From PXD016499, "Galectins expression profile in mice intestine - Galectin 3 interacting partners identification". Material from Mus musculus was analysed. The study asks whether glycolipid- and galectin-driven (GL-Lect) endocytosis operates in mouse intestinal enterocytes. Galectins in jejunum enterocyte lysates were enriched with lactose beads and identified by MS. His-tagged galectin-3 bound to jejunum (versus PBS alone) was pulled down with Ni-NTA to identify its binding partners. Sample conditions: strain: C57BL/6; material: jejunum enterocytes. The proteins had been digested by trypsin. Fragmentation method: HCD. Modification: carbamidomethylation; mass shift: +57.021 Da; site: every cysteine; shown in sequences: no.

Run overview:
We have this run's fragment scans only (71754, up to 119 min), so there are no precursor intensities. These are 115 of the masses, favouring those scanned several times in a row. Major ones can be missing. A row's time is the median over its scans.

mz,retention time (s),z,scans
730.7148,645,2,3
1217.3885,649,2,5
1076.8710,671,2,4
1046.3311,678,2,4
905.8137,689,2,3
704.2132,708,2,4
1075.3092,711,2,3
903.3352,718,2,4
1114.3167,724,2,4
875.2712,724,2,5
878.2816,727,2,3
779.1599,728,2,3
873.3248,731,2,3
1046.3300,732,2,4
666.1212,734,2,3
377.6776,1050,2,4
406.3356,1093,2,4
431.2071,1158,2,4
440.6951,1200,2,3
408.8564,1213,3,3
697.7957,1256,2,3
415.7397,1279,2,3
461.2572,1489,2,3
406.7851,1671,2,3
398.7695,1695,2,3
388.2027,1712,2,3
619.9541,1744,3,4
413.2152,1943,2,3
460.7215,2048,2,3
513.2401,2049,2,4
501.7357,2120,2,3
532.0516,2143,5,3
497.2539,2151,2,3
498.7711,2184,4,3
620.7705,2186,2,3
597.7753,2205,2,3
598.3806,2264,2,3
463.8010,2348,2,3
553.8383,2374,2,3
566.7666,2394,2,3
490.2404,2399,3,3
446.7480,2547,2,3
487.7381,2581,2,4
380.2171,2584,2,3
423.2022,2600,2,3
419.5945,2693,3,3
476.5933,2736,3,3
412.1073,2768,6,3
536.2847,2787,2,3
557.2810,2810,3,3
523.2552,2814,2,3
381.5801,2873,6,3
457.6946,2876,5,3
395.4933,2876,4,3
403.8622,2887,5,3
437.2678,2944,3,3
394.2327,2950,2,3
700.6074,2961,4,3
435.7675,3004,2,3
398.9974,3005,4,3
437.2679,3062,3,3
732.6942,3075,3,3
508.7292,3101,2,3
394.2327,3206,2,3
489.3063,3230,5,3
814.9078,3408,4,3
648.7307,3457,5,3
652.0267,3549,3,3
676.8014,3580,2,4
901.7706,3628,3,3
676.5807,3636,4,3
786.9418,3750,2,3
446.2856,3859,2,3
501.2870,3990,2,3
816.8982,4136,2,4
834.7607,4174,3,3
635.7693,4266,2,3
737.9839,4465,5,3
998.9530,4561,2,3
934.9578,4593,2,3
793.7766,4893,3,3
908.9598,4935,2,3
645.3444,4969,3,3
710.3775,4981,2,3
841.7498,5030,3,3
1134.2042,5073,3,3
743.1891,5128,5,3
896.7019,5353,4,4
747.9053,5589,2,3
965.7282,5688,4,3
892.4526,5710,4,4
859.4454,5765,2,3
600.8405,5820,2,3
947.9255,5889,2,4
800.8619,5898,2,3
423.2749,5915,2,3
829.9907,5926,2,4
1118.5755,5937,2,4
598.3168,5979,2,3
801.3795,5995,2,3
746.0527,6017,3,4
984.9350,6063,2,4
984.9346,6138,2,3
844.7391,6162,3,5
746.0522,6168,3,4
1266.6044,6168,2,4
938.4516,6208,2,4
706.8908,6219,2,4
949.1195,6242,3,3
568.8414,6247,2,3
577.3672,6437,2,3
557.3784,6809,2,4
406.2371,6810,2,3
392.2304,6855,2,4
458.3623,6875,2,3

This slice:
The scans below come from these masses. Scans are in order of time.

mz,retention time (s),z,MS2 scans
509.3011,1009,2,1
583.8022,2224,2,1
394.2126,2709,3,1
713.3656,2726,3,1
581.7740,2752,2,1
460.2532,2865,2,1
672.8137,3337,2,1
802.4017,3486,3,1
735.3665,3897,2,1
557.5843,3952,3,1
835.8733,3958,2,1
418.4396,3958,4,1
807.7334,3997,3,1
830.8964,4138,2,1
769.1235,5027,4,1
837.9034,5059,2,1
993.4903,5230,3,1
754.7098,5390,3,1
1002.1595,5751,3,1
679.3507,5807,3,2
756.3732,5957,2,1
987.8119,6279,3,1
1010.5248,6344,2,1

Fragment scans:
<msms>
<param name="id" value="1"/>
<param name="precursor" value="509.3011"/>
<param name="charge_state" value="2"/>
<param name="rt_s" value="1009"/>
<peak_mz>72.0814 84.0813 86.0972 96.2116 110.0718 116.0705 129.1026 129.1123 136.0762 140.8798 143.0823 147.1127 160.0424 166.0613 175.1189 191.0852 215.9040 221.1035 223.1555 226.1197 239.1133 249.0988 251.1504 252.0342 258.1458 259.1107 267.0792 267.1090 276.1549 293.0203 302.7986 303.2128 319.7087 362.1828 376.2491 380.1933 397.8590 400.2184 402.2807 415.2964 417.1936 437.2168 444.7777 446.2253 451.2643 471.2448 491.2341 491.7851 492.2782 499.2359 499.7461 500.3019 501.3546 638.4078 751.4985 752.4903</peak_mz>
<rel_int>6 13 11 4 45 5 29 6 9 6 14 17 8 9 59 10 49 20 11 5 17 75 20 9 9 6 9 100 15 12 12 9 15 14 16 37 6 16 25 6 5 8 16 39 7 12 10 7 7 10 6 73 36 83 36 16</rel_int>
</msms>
Fragment matches: y1 (175.1189), y2 (303.2128), y3 (402.2807), y4 (501.3546), y5 (638.4078), y5(2+) (319.7087), y6 (751.4985), y6(2+) (376.2491), y7(2+) (444.7777), b2 (267.1090), b3 (380.1933), b2-H2O (249.0988), b3-H2O (362.1828), b4-H2O (499.2359), a2 (239.1133), precursor-H2O(2+) (500.3019), int. HL-CO (223.1555), int. HL (251.1504), V immonium (72.0814), K-NH3 immonium (84.0813), L/I immonium (86.0972), H immonium (110.0718), R immonium (129.1123)
Sequences that fit:
* EHLHVVKR (confident)

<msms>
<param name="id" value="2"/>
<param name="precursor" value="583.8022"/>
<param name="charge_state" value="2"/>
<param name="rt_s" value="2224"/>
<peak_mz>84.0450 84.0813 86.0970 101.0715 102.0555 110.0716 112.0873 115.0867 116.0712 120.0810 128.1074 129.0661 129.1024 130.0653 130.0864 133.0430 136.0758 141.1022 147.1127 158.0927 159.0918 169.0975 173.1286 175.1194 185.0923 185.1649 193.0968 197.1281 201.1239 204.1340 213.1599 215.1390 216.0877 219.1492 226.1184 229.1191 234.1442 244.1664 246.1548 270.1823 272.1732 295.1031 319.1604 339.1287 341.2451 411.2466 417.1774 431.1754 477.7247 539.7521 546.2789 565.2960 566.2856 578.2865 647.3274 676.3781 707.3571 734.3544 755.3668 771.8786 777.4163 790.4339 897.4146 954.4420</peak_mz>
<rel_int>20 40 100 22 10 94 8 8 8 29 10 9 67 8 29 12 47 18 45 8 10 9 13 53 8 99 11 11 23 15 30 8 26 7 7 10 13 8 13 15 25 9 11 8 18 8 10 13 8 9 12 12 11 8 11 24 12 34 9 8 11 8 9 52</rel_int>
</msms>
Fragment matches: y1 (175.1194), y4 (546.2789), y5 (647.3274), y6 (734.3544), y7 (897.4146), y8 (954.4420), y8(2+) (477.7247), b2 (213.1599), b3 (270.1823), y1-NH3 (158.0927), a2 (185.1649), L/I immonium (86.0970), H immonium (110.0716), R-NH3 immonium (112.0873), F immonium (120.0810), Y immonium (136.0758)
Sequences that fit:
* LVGYSTFSHR (confident)

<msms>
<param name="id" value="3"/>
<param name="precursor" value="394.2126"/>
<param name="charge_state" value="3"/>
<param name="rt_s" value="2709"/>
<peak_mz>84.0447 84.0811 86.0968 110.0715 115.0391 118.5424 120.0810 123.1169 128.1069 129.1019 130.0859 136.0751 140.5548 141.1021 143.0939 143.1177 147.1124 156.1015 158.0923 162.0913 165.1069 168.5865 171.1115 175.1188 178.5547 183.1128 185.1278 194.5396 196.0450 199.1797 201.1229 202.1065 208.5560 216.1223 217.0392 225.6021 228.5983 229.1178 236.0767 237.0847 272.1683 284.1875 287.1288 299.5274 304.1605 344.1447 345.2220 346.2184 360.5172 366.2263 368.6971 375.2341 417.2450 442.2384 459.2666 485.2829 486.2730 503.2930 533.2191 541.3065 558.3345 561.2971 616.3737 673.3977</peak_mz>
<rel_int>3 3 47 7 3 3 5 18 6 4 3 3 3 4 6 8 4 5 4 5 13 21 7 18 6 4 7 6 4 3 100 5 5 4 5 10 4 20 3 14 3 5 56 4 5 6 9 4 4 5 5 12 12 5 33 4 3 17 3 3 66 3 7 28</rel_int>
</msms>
Fragment matches: no ion series assigned
Sequences that fit: unknown

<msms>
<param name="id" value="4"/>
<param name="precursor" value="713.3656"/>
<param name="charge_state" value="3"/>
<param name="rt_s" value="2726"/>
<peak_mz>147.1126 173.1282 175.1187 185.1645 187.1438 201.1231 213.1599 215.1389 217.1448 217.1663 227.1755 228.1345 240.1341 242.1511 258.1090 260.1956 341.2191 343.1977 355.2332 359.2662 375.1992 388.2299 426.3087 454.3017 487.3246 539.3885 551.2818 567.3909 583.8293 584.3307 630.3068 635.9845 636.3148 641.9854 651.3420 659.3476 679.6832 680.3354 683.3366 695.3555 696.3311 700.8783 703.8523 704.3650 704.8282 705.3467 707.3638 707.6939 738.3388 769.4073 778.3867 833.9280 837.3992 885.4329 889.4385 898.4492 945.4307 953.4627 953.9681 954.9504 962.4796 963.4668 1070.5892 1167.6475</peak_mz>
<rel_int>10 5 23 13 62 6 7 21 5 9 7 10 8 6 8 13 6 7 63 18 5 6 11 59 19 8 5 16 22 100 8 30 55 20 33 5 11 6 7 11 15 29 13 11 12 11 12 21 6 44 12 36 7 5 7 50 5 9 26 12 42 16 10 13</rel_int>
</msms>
Fragment matches: y1 (175.1187), y3 (375.1992), y9(2+) (551.2818), y11(2+) (651.3420), y12(2+) (700.8783), y13(2+) (769.4073), y14(2+) (833.9280), y15(2+) (898.4492), y16(2+) (962.4796), y16(3+) (641.9854), y17(3+) (679.6832), b2 (215.1389), b3 (343.1977), b6 (738.3388), y7-NH3 (885.4329), y15-H2O(2+) (889.4385), y16-NH3(2+) (953.9681), a2 (187.1438), precursor-H2O(3+) (707.3638), precursor-NH3(3+) (707.6939)
Sequences that fit:
* TLQEEHVTVAQLREEAER (confident)

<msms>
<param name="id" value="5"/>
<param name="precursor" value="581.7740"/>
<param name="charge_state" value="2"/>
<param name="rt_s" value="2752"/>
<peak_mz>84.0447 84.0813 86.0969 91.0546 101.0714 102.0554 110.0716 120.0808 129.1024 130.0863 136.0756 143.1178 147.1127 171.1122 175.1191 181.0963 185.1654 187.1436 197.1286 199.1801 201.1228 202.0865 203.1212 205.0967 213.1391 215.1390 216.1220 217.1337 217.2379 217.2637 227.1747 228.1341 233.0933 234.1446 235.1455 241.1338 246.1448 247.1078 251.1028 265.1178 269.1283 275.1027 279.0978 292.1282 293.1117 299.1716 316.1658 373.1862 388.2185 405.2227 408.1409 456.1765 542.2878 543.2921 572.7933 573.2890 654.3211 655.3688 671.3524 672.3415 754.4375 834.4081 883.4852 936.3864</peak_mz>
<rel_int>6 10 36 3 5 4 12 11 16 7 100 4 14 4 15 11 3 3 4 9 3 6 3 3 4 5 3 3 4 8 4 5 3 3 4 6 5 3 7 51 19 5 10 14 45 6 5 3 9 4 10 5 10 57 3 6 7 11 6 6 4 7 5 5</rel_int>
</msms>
Fragment matches: no ion series assigned
Sequences that fit: not identified
Several fragments fit a peptide of similar m/z: YDEVLHMVR (2+), giving y1 (175.1191), b2 (279.0978), b3 (408.1409), y4 (542.2878), y5 (655.3688), y6 (754.4375), y7 (883.4852)

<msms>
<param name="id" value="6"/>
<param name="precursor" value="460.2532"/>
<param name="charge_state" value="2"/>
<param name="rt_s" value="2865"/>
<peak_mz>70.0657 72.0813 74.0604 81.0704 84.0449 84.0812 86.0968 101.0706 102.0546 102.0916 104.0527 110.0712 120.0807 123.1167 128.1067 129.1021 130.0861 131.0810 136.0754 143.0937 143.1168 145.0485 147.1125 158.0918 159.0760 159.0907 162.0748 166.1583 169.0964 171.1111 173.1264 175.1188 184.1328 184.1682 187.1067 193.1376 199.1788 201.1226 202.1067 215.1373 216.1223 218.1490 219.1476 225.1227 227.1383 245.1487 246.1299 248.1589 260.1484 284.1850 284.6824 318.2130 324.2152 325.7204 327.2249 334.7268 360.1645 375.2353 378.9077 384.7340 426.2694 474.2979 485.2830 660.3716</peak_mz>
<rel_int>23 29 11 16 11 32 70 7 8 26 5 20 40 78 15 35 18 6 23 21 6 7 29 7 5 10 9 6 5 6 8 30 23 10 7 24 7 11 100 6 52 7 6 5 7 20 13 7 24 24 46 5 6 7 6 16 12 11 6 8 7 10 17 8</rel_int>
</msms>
Fragment matches: y1 (175.1188), y3 (375.2353), y4 (474.2979), y5 (660.3716), b2 (159.0760), y1-NH3 (158.0918), a1 (74.0604), a2 (131.0810), V immonium (72.0813), L/I immonium (86.0968), W immonium (159.0907)
Sequences that fit:
* TGTWVLSR (confident)

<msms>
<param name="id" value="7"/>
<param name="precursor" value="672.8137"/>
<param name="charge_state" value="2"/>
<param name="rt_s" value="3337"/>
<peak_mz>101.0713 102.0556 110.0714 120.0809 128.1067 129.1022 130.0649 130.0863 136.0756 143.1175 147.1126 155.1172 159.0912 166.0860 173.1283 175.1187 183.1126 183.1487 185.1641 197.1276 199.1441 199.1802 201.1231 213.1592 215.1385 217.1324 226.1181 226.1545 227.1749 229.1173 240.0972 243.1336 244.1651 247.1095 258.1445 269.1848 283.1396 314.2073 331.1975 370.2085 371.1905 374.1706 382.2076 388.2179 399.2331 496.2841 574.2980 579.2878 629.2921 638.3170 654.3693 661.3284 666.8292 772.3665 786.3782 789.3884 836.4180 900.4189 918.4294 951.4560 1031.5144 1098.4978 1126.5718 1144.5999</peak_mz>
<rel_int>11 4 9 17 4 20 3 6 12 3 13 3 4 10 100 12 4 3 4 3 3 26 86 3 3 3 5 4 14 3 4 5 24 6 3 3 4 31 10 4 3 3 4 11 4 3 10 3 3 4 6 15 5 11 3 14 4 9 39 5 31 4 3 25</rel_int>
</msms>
Fragment matches: y1 (147.1126), y9 (1098.4978), b2 (247.1095), y1-H2O (129.1022), y1-NH3 (130.0863), y2-NH3 (258.1445), b2-CH4SO (183.1126), Q immonium (101.0713), E immonium (102.0556), F immonium (120.0809)
Sequences that fit:
* VM[Oxidation]MESFIDTQK (tentative)
Another precursor seems to contribute: TVIIEQSWGSPK (2+), giving b2 (201.1231), y2 (244.1651), b3 (314.2073), y3 (331.1975), y4 (388.2179), y5 (574.2980), y6 (661.3284), y7 (789.3884), y8 (918.4294), y9 (1031.5144), y10 (1144.5999)

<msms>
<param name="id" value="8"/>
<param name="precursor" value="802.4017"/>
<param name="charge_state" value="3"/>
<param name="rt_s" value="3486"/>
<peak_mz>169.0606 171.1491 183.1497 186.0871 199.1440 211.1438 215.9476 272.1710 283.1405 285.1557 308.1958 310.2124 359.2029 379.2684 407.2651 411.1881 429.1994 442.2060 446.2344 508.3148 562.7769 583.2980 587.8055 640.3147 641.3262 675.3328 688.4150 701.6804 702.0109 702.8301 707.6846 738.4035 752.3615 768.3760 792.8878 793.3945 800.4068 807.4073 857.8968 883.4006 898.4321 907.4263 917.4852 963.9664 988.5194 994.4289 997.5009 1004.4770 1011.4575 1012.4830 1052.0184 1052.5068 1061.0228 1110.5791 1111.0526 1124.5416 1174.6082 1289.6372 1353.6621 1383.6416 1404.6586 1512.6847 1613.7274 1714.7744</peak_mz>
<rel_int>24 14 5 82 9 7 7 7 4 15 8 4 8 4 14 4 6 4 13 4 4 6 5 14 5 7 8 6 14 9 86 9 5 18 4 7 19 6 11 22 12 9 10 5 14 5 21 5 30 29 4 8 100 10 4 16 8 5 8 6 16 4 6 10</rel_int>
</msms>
Fragment matches: y2 (272.1710), y3 (359.2029), y4 (446.2344), y5 (583.2980), y6 (640.3147), y7 (768.3760), y8 (883.4006), y8(2+) (442.2060), y9 (1011.4575), y10 (1124.5416), y10(2+) (562.7769), y12 (1383.6416), y13 (1512.6847), y14 (1613.7274), y15 (1714.7744), y15(2+) (857.8968), y16(2+) (907.4263), y17(2+) (963.9664), y19(2+) (1061.0228), y19(3+) (707.6846), b2 (186.0871), b3 (285.1557), y9-NH3 (994.4289), y16-H2O(2+) (898.4321), y19-H2O(2+) (1052.0184), y19-NH3(2+) (1052.5068), b2-NH3 (169.0606), int. PL-CO (183.1497), int. PL (211.1438), int. PPL (308.1958), int. PLV (310.2124), int. VPPL (407.2651), int. PPLVT (508.3148)
Sequences that fit:
* GQVPPLVTTECVIQDQGHSSPR (confident)

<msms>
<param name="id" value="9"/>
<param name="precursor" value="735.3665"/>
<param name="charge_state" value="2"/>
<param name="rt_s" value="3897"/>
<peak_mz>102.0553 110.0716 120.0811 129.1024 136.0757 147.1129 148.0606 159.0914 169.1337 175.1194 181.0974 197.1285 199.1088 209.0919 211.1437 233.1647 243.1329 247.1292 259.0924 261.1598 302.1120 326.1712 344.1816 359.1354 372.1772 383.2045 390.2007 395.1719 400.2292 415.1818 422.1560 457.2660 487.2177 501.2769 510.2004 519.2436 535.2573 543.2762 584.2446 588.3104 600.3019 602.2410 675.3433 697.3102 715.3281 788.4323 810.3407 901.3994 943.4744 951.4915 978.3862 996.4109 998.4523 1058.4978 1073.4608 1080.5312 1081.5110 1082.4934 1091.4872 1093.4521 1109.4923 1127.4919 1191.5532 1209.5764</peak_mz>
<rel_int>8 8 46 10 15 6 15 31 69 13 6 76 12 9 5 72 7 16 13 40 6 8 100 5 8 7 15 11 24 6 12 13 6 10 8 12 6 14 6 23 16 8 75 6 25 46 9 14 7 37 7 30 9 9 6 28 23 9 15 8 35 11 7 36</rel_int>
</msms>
Fragment matches: y1 (175.1194), y3 (400.2292), y4 (501.2769), y5 (588.3104), y6 (675.3433), y7 (788.4323), y8 (951.4915), y9 (1080.5312), y10 (1209.5764), b2 (261.1598), b3 (390.2007), b4 (519.2436), y3-NH3 (383.2045), y10-H2O (1191.5532), a2 (233.1647), int. TP-H2O (181.0974), int. TP (199.1088), int. LE (243.1329), int. EE (259.0924), int. LEE (372.1772), int. EEY (422.1560), E immonium (102.0553), F immonium (120.0811), Y immonium (136.0757)
Sequences that fit:
* FLEEYLSSTPQR (confident)

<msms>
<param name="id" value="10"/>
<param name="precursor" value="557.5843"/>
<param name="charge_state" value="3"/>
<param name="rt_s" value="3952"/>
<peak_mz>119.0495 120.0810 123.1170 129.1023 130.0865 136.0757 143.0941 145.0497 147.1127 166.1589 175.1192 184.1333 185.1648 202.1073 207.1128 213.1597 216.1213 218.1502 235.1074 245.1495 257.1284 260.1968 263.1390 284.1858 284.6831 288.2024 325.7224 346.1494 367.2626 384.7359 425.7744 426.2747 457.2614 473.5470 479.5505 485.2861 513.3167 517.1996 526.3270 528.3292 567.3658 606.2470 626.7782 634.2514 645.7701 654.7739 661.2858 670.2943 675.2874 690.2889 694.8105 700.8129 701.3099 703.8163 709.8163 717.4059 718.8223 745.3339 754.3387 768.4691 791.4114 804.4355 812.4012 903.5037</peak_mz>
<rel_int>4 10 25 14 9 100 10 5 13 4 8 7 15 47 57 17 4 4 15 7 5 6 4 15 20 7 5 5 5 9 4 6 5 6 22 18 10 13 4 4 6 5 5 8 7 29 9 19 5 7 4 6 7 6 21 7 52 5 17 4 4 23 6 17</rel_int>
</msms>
Fragment matches: y1 (147.1127), y12(2+) (626.7782), y13(2+) (670.2943), y14(2+) (718.8223), y14(3+) (479.5505), y15(2+) (754.3387), b2 (235.1074), y1-H2O (129.1023), y1-NH3 (130.0865), y13-H2O(2+) (661.2858), y14-H2O(2+) (709.8163), y15-H2O(2+) (745.3339), a2 (207.1128), F immonium (120.0810), Y immonium (136.0757)
Sequences that fit:
* YAPSGFYIASGDISGK with a calcium ion in place of two protons (+37.947 Da) (unlocalised) (tentative)

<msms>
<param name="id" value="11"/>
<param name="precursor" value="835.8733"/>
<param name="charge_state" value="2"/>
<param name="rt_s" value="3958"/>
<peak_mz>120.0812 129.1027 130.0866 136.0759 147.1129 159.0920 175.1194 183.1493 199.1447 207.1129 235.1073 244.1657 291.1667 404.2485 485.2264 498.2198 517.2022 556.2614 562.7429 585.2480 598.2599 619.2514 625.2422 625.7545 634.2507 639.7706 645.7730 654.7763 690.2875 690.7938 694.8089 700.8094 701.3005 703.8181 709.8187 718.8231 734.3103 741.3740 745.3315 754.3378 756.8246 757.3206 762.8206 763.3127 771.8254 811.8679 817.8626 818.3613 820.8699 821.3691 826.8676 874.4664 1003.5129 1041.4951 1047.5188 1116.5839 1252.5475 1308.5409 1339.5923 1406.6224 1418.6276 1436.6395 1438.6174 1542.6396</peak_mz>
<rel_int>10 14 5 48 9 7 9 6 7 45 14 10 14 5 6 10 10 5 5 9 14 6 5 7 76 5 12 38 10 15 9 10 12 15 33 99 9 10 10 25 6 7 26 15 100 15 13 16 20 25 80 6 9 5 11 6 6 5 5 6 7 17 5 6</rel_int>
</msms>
Fragment matches: y1 (147.1129), y3 (291.1667), y4 (404.2485), y11(2+) (598.2599), y12 (1252.5475), y13 (1339.5923), y14 (1436.6395), y14(2+) (718.8231), y15(2+) (754.3378), b2 (235.1073), y1-H2O (129.1027), y1-NH3 (130.0866), y14-H2O (1418.6276), y14-H2O(2+) (709.8187), y15-H2O(2+) (745.3315), a2 (207.1129), precursor-H2O(2+) (826.8676), F immonium (120.0812), Y immonium (136.0759)
Sequences that fit:
* YAPSGFYIASGDISGK and a calcium ion in place of two protons (+37.947 Da), position not fixed by the fragments (fairly confident)

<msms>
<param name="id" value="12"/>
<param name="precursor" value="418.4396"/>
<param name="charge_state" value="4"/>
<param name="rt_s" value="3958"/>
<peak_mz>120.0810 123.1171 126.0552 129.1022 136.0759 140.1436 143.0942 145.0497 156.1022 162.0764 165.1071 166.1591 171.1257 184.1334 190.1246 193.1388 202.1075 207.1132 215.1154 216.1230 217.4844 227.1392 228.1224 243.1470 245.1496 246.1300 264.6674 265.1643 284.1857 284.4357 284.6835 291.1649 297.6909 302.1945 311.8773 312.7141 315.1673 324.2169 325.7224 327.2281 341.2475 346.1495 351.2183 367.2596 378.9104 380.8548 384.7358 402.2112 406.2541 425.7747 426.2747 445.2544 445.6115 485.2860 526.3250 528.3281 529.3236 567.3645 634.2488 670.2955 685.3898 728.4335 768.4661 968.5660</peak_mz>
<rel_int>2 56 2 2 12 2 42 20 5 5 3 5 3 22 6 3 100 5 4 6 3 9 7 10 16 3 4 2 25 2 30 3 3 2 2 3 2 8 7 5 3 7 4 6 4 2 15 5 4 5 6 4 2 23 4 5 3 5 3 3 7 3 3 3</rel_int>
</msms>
Fragment matches: no ion series assigned
Sequences that fit: no confident match

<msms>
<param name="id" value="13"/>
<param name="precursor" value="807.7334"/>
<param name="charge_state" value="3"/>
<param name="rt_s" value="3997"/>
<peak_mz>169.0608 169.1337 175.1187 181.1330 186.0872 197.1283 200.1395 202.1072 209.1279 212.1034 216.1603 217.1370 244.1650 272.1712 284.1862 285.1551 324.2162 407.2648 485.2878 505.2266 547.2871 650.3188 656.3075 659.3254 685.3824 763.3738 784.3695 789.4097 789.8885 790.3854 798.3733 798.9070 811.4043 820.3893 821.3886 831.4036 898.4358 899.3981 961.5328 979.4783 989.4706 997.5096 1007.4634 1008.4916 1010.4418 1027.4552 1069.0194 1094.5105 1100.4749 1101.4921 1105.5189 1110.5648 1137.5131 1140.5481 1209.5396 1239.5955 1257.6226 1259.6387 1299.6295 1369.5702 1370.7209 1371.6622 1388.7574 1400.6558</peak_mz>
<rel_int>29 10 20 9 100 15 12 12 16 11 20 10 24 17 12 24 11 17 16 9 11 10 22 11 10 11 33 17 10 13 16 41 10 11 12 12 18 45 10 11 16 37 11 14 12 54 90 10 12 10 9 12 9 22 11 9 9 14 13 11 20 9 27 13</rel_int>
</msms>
Fragment matches: y1 (175.1187), y2 (272.1712), y6 (656.3075), y7 (784.3695), y8 (899.3981), y9 (1027.4552), y10 (1140.5481), y11 (1239.5955), y19(2+) (1069.0194), b2 (186.0872), b3 (285.1551), y9-H2O(2+) (505.2266), b2-NH3 (169.0608), b18-H2O(2+) (979.4783), int. VP-CO (169.1337), int. VP (197.1283), int. VPPL (407.2648)
Sequences that fit:
* GQVPPLVTTECVIQDQGH[Oxidation]SSPR (doubtful)

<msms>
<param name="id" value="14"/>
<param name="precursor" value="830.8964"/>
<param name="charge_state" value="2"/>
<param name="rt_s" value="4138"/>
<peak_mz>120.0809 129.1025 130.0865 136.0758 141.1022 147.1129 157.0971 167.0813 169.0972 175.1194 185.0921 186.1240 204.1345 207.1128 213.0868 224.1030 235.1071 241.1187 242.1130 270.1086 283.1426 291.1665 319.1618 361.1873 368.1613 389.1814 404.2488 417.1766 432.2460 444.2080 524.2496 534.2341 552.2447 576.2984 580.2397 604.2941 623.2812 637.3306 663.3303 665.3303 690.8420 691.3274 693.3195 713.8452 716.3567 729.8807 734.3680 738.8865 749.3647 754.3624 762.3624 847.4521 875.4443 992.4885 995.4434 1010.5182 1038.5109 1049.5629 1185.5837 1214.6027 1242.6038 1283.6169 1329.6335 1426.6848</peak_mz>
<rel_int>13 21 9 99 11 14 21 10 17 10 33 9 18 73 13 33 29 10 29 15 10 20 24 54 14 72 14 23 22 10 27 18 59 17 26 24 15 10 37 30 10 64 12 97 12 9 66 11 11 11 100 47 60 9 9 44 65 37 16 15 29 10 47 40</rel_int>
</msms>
Compared with scan 11, the neutral mass is about 9.95 Da lighter. The peaks in common include that scan's b2 and y1. Shifted by that mass, divided by the ion's charge: that scan's y12 to 1242.6038, y13 to 1329.6335, y14 to 1426.6848, y14(2+) to 713.8452, y15(2+) to 749.3647.
Fragment matches: y1 (147.1129), y2 (204.1345), y3 (319.1618), y4 (432.2460), y6 (604.2941), y7 (691.3274), y8 (762.3624), y9 (875.4443), y10 (1038.5109), y11 (1185.5837), y12 (1242.6038), y13 (1329.6335), y14 (1426.6848), y14(2+) (713.8452), y15(2+) (749.3647), b2 (235.1071), b6 (623.2812), y1-H2O (129.1025), y1-NH3 (130.0865), y2-H2O (186.1240), a2 (207.1128), int. AP-CO (141.1022), int. PS-CO (157.0971), int. PS-H2O (167.0813), int. AP (169.0972), int. PS (185.0921), int. PSG-H2O (224.1030), int. PSG (242.1130), int. GFY (368.1613), int. PSGF (389.1814), int. PSGFY (552.2447), int. PSGFYI (665.3303), F immonium (120.0809), Y immonium (136.0758)
Sequences that fit:
* YAPSGFYIASGDIS[Formyl]GK (tentative)
* YAPSGFYIAS[Formyl]GDISGK (doubtful)

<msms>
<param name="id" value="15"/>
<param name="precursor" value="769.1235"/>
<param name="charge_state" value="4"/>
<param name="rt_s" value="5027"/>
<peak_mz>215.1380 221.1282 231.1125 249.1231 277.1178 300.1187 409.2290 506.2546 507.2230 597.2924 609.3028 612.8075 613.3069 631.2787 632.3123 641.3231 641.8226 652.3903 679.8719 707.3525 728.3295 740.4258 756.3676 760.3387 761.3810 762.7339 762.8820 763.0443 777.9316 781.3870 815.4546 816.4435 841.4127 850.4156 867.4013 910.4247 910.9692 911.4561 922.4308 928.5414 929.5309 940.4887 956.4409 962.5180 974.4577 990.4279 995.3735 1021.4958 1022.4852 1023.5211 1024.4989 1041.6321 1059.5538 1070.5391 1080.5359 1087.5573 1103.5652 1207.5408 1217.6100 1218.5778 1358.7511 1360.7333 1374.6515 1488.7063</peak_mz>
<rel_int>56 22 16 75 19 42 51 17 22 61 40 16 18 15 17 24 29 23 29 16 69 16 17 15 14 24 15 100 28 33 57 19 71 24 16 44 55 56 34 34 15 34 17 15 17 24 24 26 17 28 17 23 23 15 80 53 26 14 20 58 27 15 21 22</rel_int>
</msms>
Fragment matches: y5 (652.3903), y6 (815.4546), y7 (928.5414), y8 (1041.6321), y11 (1358.7511), y11(2+) (679.8719), y13(2+) (777.9316), y21(3+) (850.4156), b2 (277.1178), y20-H2O(2+) (1217.6100), b4-H2O (507.2230), a2 (249.1231)
Sequences that fit:
* EFFTPWHDSQEDPVSTELIYHQVLR (fairly confident)

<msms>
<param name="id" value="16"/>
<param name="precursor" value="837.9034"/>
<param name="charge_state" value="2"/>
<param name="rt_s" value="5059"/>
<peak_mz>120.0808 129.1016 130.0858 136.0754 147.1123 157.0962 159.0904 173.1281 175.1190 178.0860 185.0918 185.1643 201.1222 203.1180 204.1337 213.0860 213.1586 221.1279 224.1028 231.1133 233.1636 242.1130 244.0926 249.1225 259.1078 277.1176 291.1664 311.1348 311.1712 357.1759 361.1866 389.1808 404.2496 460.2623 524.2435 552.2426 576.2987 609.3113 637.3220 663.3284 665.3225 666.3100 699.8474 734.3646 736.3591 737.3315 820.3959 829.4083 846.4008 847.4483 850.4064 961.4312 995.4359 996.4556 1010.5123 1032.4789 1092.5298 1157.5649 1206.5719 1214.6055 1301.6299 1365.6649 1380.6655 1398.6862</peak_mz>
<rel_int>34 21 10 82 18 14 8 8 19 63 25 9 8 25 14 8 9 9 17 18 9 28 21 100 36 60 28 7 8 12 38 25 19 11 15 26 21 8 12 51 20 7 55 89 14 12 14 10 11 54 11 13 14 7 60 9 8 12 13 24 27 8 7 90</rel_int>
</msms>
Compared with scan 11, this peptide measures about 4.06 Da heavier. Shared peaks include scan 11's y1, y3 and y4.
Fragment matches: y1 (147.1123), y2 (204.1337), y3 (291.1664), y4 (404.2496), y6 (576.2987), y7 (663.3284), y8 (734.3646), y9 (847.4483), y10 (1010.5123), y12 (1214.6055), y13 (1301.6299), y14 (1398.6862), y14(2+) (699.8474), b2 (277.1176), y1-H2O (129.1016), y1-NH3 (130.0858), y14-H2O (1380.6655), b2-H2O (259.1078), a1 (178.0860), a2 (249.1225), int. PS-CO (157.0962), int. IS-CO (173.1281), int. PS (185.0918), int. IS (201.1222), int. PSG-H2O (224.1028), int. PSG (242.1130), int. PSGF (389.1808), int. PSGFY (552.2426), int. PSGFYI (665.3225), F immonium (120.0808), Y immonium (136.0754)
Sequences that fit:
* [Acetyl]-YAPSGFYIASGDISGK (leaning)

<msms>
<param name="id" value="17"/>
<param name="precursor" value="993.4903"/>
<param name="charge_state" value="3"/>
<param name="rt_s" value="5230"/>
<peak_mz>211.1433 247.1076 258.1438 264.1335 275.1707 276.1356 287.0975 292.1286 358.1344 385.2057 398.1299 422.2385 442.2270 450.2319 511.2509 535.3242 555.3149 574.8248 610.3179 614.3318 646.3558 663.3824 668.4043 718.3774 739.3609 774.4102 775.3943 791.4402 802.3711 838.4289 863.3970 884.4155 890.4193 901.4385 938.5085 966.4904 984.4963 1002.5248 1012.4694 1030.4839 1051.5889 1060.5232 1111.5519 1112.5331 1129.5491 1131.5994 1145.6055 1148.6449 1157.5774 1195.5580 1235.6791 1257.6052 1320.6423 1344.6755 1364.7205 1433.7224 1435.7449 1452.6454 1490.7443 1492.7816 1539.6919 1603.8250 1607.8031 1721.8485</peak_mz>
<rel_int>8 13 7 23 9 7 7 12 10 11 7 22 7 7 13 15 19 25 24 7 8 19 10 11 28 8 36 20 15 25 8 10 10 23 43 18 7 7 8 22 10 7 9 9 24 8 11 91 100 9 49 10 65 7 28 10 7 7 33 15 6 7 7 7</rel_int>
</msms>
Fragment matches: y2 (275.1707), y3 (422.2385), y4 (535.3242), y5 (663.3824), y6 (791.4402), y7 (938.5085), y8 (1051.5889), y9 (1148.6449), y9(2+) (574.8248), y10 (1235.6791), y11 (1364.7205), y12 (1435.7449), y12(2+) (718.3774), y13 (1492.7816), y14 (1607.8031), y15 (1721.8485), b2 (292.1286), b7 (802.3711), b8 (901.4385), b9 (1030.4839), b10 (1129.5491), b11 (1257.6052), y2-NH3 (258.1438), y5-NH3 (646.3558), y6-NH3 (774.4102), b8-NH3 (884.4155), b9-H2O (1012.4694), b10-NH3 (1112.5331), a2 (264.1335), int. PI (211.1433), int. FQ (276.1356), int. NDG (287.0975), int. QND (358.1344), int. PPSTQ (511.2509), int. PPSTQV (610.3179), int. PIFQQ (614.3318)
Sequences that fit:
* QYPPSTQVEVQNDGAESPIFQQLFQK (confident)

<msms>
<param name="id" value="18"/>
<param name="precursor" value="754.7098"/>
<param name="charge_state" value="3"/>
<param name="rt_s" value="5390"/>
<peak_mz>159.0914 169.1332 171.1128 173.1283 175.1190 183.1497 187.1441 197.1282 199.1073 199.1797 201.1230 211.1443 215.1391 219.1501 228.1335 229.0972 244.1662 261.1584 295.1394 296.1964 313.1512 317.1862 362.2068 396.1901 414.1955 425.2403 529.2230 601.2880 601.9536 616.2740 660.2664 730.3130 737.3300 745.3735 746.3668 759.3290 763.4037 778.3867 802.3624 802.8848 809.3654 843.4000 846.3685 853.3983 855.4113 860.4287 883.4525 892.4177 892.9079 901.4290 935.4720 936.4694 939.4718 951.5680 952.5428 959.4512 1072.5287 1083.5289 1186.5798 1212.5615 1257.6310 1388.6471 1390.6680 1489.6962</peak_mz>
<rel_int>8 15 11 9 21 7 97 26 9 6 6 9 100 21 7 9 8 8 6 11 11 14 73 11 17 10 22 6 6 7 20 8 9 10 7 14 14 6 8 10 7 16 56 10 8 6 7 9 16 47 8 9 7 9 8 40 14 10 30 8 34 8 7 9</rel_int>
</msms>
Fragment matches: y1 (175.1190), y4 (529.2230), y5 (660.2664), y6 (759.3290), y7 (846.3685), y8 (959.4512), y9 (1072.5287), y10 (1186.5798), y11 (1257.6310), y12 (1388.6471), y13 (1489.6962), y16(2+) (901.4290), b2 (215.1391), b3 (362.2068), y16-H2O(2+) (892.4177), y16-NH3(2+) (892.9079), b2-H2O (197.1282), a2 (187.1441), int. PT-CO (171.1128), int. IS-CO (173.1283), int. PT (199.1073), int. IS (201.1230), int. NL (228.1335), int. LF (261.1584), int. PTN-H2O (295.1394), int. PTN (313.1512), int. PTNT (414.1955), int. PTNTMA (616.2740)
Sequences that fit:
* TLFVPTNTMANLISVMGHCR (confident)

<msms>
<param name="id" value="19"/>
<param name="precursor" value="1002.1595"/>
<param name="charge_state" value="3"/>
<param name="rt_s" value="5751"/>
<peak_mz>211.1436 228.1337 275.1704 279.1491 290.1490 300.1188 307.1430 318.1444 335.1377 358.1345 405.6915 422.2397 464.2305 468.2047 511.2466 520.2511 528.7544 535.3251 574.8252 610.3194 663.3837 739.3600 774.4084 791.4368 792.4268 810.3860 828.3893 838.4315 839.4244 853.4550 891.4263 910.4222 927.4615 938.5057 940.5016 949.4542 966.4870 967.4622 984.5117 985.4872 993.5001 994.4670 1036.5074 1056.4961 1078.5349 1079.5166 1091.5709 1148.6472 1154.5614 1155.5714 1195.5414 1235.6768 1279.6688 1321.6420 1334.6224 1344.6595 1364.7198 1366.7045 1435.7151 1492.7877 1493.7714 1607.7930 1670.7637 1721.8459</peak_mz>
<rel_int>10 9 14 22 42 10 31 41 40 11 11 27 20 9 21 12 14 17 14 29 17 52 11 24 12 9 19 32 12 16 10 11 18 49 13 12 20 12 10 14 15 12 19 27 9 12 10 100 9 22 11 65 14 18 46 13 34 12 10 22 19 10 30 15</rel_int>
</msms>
Against scan 17, the neutral mass is about 26.01 Da heavier. Recurring here: scan 17's y7, y9, y9(2+), y10, y11, y13, y14 and y15. Moved by the same mass: that scan's b2 to 318.1444, b7 to 828.3893, b8 to 927.4615, b9 to 1056.4961, b10 to 1155.5714.
Fragment matches: y2 (275.1704), y3 (422.2397), y4 (535.3251), y5 (663.3837), y6 (791.4368), y7 (938.5057), y9 (1148.6472), y9(2+) (574.8252), y10 (1235.6768), y11 (1364.7198), y13 (1492.7877), y14 (1607.7930), y15 (1721.8459), b2 (318.1444), b7 (828.3893), b8 (927.4615), b9 (1056.4961), b10 (1155.5714), y6-NH3 (774.4084), y17-NH3(2+) (966.4870), b7-H2O (810.3860), b8-NH3 (910.4222), a2 (290.1490), int. PI (211.1436), int. QV (228.1337), int. QND (358.1345), int. PPSTQ (511.2466), int. PPSTQV (610.3194)
Sequences that fit:
* [Delta:H(2)C(2)]-QYPPSTQVEVQNDGAESPIFQQLFQK (fairly confident)

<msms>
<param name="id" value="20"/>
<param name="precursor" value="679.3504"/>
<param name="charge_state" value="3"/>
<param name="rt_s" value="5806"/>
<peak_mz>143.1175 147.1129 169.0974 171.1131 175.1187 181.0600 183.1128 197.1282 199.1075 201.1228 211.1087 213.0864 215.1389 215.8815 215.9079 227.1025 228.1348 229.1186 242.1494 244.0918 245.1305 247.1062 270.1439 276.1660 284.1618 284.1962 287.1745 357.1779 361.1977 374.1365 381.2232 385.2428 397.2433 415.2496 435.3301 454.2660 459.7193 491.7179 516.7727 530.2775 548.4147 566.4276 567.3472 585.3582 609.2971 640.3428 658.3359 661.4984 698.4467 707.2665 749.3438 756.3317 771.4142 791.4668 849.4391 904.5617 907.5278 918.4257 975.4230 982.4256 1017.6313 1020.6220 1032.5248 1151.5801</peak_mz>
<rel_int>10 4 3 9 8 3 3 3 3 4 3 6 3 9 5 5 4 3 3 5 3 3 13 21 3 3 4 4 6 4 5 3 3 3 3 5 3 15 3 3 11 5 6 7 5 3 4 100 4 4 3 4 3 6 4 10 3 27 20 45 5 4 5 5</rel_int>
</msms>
Fragment matches: y1 (175.1187), y2 (276.1660), y5 (609.2971), y6 (756.3317), y8 (982.4256), y8(2+) (491.7179), b2 (171.1131), b3 (284.1962), b4 (385.2428), b6 (585.3582), b7 (698.4467), y8-CH4SO (918.4257), y8-CH4SO(2+) (459.7193), b5-H2O (454.2660), b6-H2O (567.3472), a2 (143.1175), int. LDQ (357.1779), int. PEM[Oxidation] (374.1365), int. PEM[Oxidation]FAD (707.2665)
Sequences that fit:
* AVITSLLDQIPEM[Oxidation]FADTR (confident)

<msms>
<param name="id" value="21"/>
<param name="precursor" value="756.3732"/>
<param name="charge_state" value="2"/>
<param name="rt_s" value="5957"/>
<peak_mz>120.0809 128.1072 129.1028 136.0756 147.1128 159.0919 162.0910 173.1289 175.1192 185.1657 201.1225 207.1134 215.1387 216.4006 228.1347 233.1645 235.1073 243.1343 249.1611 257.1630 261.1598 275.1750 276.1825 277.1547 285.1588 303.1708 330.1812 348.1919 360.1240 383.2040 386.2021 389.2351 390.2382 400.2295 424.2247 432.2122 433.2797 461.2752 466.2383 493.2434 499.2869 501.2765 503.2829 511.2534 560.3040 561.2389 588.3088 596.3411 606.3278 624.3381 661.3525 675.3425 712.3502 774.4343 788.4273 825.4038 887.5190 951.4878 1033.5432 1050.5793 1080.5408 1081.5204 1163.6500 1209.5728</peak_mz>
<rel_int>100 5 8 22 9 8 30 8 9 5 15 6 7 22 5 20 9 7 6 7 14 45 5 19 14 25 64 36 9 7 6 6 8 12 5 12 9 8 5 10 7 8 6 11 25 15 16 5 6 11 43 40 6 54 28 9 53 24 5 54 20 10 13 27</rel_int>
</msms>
Against scan 9, the neutral mass is about 42.01 Da heavier. Shared peaks include scan 9's y1, y3, y4, y5, y6, y7, y8 and y9. Shifted by that mass: scan 9's b2 to 303.1708, b3 to 432.2122.
Fragment matches: y1 (175.1192), y3 (400.2295), y4 (501.2765), y5 (588.3088), y6 (675.3425), y7 (788.4273), y8 (951.4878), y9 (1080.5408), b2 (303.1708), b3 (432.2122), b10 (1209.5728), y3-NH3 (383.2040), y7-NH3(2+) (386.2021), b2-H2O (285.1588), a1 (162.0910), a2 (275.1750), F immonium (120.0809), Y immonium (136.0756)
Sequences that fit:
* [Acetyl]-FLEEYLSSTPQR (leaning)

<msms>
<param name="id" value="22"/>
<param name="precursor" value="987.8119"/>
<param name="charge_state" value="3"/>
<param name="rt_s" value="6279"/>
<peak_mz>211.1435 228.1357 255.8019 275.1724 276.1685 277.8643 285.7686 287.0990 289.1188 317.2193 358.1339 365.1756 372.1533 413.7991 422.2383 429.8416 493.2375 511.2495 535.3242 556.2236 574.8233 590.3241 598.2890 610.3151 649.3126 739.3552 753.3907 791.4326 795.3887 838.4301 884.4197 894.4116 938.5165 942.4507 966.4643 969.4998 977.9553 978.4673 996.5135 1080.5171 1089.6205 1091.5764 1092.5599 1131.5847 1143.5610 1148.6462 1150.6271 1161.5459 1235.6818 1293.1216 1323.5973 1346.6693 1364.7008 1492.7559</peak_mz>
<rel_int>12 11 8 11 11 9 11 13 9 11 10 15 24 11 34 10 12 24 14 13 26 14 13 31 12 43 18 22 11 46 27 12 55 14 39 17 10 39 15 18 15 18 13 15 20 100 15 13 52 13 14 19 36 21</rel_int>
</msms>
Against scan 17, the neutral mass is about 17.04 Da lighter. The peaks in common include that scan's y4, y6, y7, y9, y9(2+), y10, y11 and y13. Shifted by that mass: scan 17's b8 to 884.4197.
Fragment matches: y2 (275.1724), y3 (422.2383), y4 (535.3242), y6 (791.4326), y7 (938.5165), y9 (1148.6462), y9(2+) (574.8233), y10 (1235.6818), y11 (1364.7008), y13 (1492.7559), b3 (372.1533), b8 (884.4197), y14-H2O(2+) (795.3887), y17-NH3(2+) (966.4643), y19-NH3(2+) (1080.5171), int. PI (211.1435), int. QV (228.1357), int. NDG (287.0990), int. QND (358.1339), int. PPSTQ (511.2495), int. PPSTQV (610.3151)
Sequences that fit:
* [Gln->pyro-Glu]-QYPPSTQVEVQNDGAESPIFQQLFQK (fairly confident)

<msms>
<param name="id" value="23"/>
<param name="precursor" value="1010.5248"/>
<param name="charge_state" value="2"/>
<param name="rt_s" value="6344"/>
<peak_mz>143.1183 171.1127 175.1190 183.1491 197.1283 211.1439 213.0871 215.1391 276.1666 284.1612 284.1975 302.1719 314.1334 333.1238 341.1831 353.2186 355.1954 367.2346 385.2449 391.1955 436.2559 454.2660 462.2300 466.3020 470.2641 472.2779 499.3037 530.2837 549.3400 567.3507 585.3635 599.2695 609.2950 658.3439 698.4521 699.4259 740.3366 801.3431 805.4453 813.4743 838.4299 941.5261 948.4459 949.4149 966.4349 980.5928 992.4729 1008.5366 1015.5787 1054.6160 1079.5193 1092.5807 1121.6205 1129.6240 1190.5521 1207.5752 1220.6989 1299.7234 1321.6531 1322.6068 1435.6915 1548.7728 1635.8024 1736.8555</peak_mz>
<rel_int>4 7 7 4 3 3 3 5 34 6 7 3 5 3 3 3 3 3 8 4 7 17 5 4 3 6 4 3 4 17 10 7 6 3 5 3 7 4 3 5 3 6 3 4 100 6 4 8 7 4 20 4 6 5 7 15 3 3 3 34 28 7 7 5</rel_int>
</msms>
Compared with scan 20, this peptide measures about 15.99 Da lighter. Recurring here: scan 20's b2, b3, b4, b6, b7, y1, y2 and y5. Moved by the same mass: that scan's y6 to 740.3366, y8 to 966.4349.
Fragment matches: y1 (175.1190), y2 (276.1666), y3 (391.1955), y4 (462.2300), y5 (609.2950), y6 (740.3366), y8 (966.4349), y9 (1079.5193), y10 (1207.5752), y11 (1322.6068), y12 (1435.6915), y13 (1548.7728), y14 (1635.8024), y15 (1736.8555), b2 (171.1127), b3 (284.1975), b4 (385.2449), b5 (472.2779), b6 (585.3635), b7 (698.4521), b8 (813.4743), b9 (941.5261), b10 (1054.6160), y8-NH3 (949.4149), y10-NH3 (1190.5521), b4-H2O (367.2346), b5-H2O (454.2660), b6-H2O (567.3507), a2 (143.1183), int. IP-CO (183.1491), int. IT-H2O (197.1283), int. IP (211.1439), int. IT (215.1391), int. ITS-H2O (284.1612), int. ITS (302.1719), int. LLDQ (470.2641)
Sequences that fit:
* AVITSLLDQIPEMFADTR (confident)
Another precursor seems to contribute: AFADAMEVIPSTLAENAGLNPISTVTELR (3+), giving y7 (805.4453), b9 (948.4459), y9 (1015.5787), y10 (1129.6240), y12 (1299.7234)

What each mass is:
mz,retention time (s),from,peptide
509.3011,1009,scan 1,EHLHVVKR
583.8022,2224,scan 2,LVGYSTFSHR
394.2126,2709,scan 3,no label
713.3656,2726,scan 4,TLQEEHVTVAQLREEAER
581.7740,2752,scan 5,no label
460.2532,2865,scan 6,TGTWVLSR
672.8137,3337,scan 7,VM[Oxidation]MESFIDTQK (uncertain)
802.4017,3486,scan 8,GQVPPLVTTECVIQDQGHSSPR
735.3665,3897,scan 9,FLEEYLSSTPQR
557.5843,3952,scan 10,YAPSGFYIASGDISGK with a calcium ion in place of two protons (+37.947 Da); the site is not settled (only a guess)
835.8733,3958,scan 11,YAPSGFYIASGDISGK with a calcium ion in place of two protons (+37.947 Da) (unlocalised)
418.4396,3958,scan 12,no label
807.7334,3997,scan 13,GQVPPLVTTECVIQDQGH[Oxidation]SSPR (only a guess)
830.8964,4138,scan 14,YAPSGFYIASGDIS[Formyl]GK (uncertain)
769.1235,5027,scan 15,EFFTPWHDSQEDPVSTELIYHQVLR
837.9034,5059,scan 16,[Acetyl]-YAPSGFYIASGDISGK (uncertain)
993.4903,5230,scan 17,QYPPSTQVEVQNDGAESPIFQQLFQK
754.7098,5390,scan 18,TLFVPTNTMANLISVMGHCR
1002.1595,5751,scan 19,[Delta:H(2)C(2)]-QYPPSTQVEVQNDGAESPIFQQLFQK
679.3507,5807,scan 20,AVITSLLDQIPEM[Oxidation]FADTR
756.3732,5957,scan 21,[Acetyl]-FLEEYLSSTPQR (uncertain)
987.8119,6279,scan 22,[Gln->pyro-Glu]-QYPPSTQVEVQNDGAESPIFQQLFQK
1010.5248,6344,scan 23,AVITSLLDQIPEMFADTR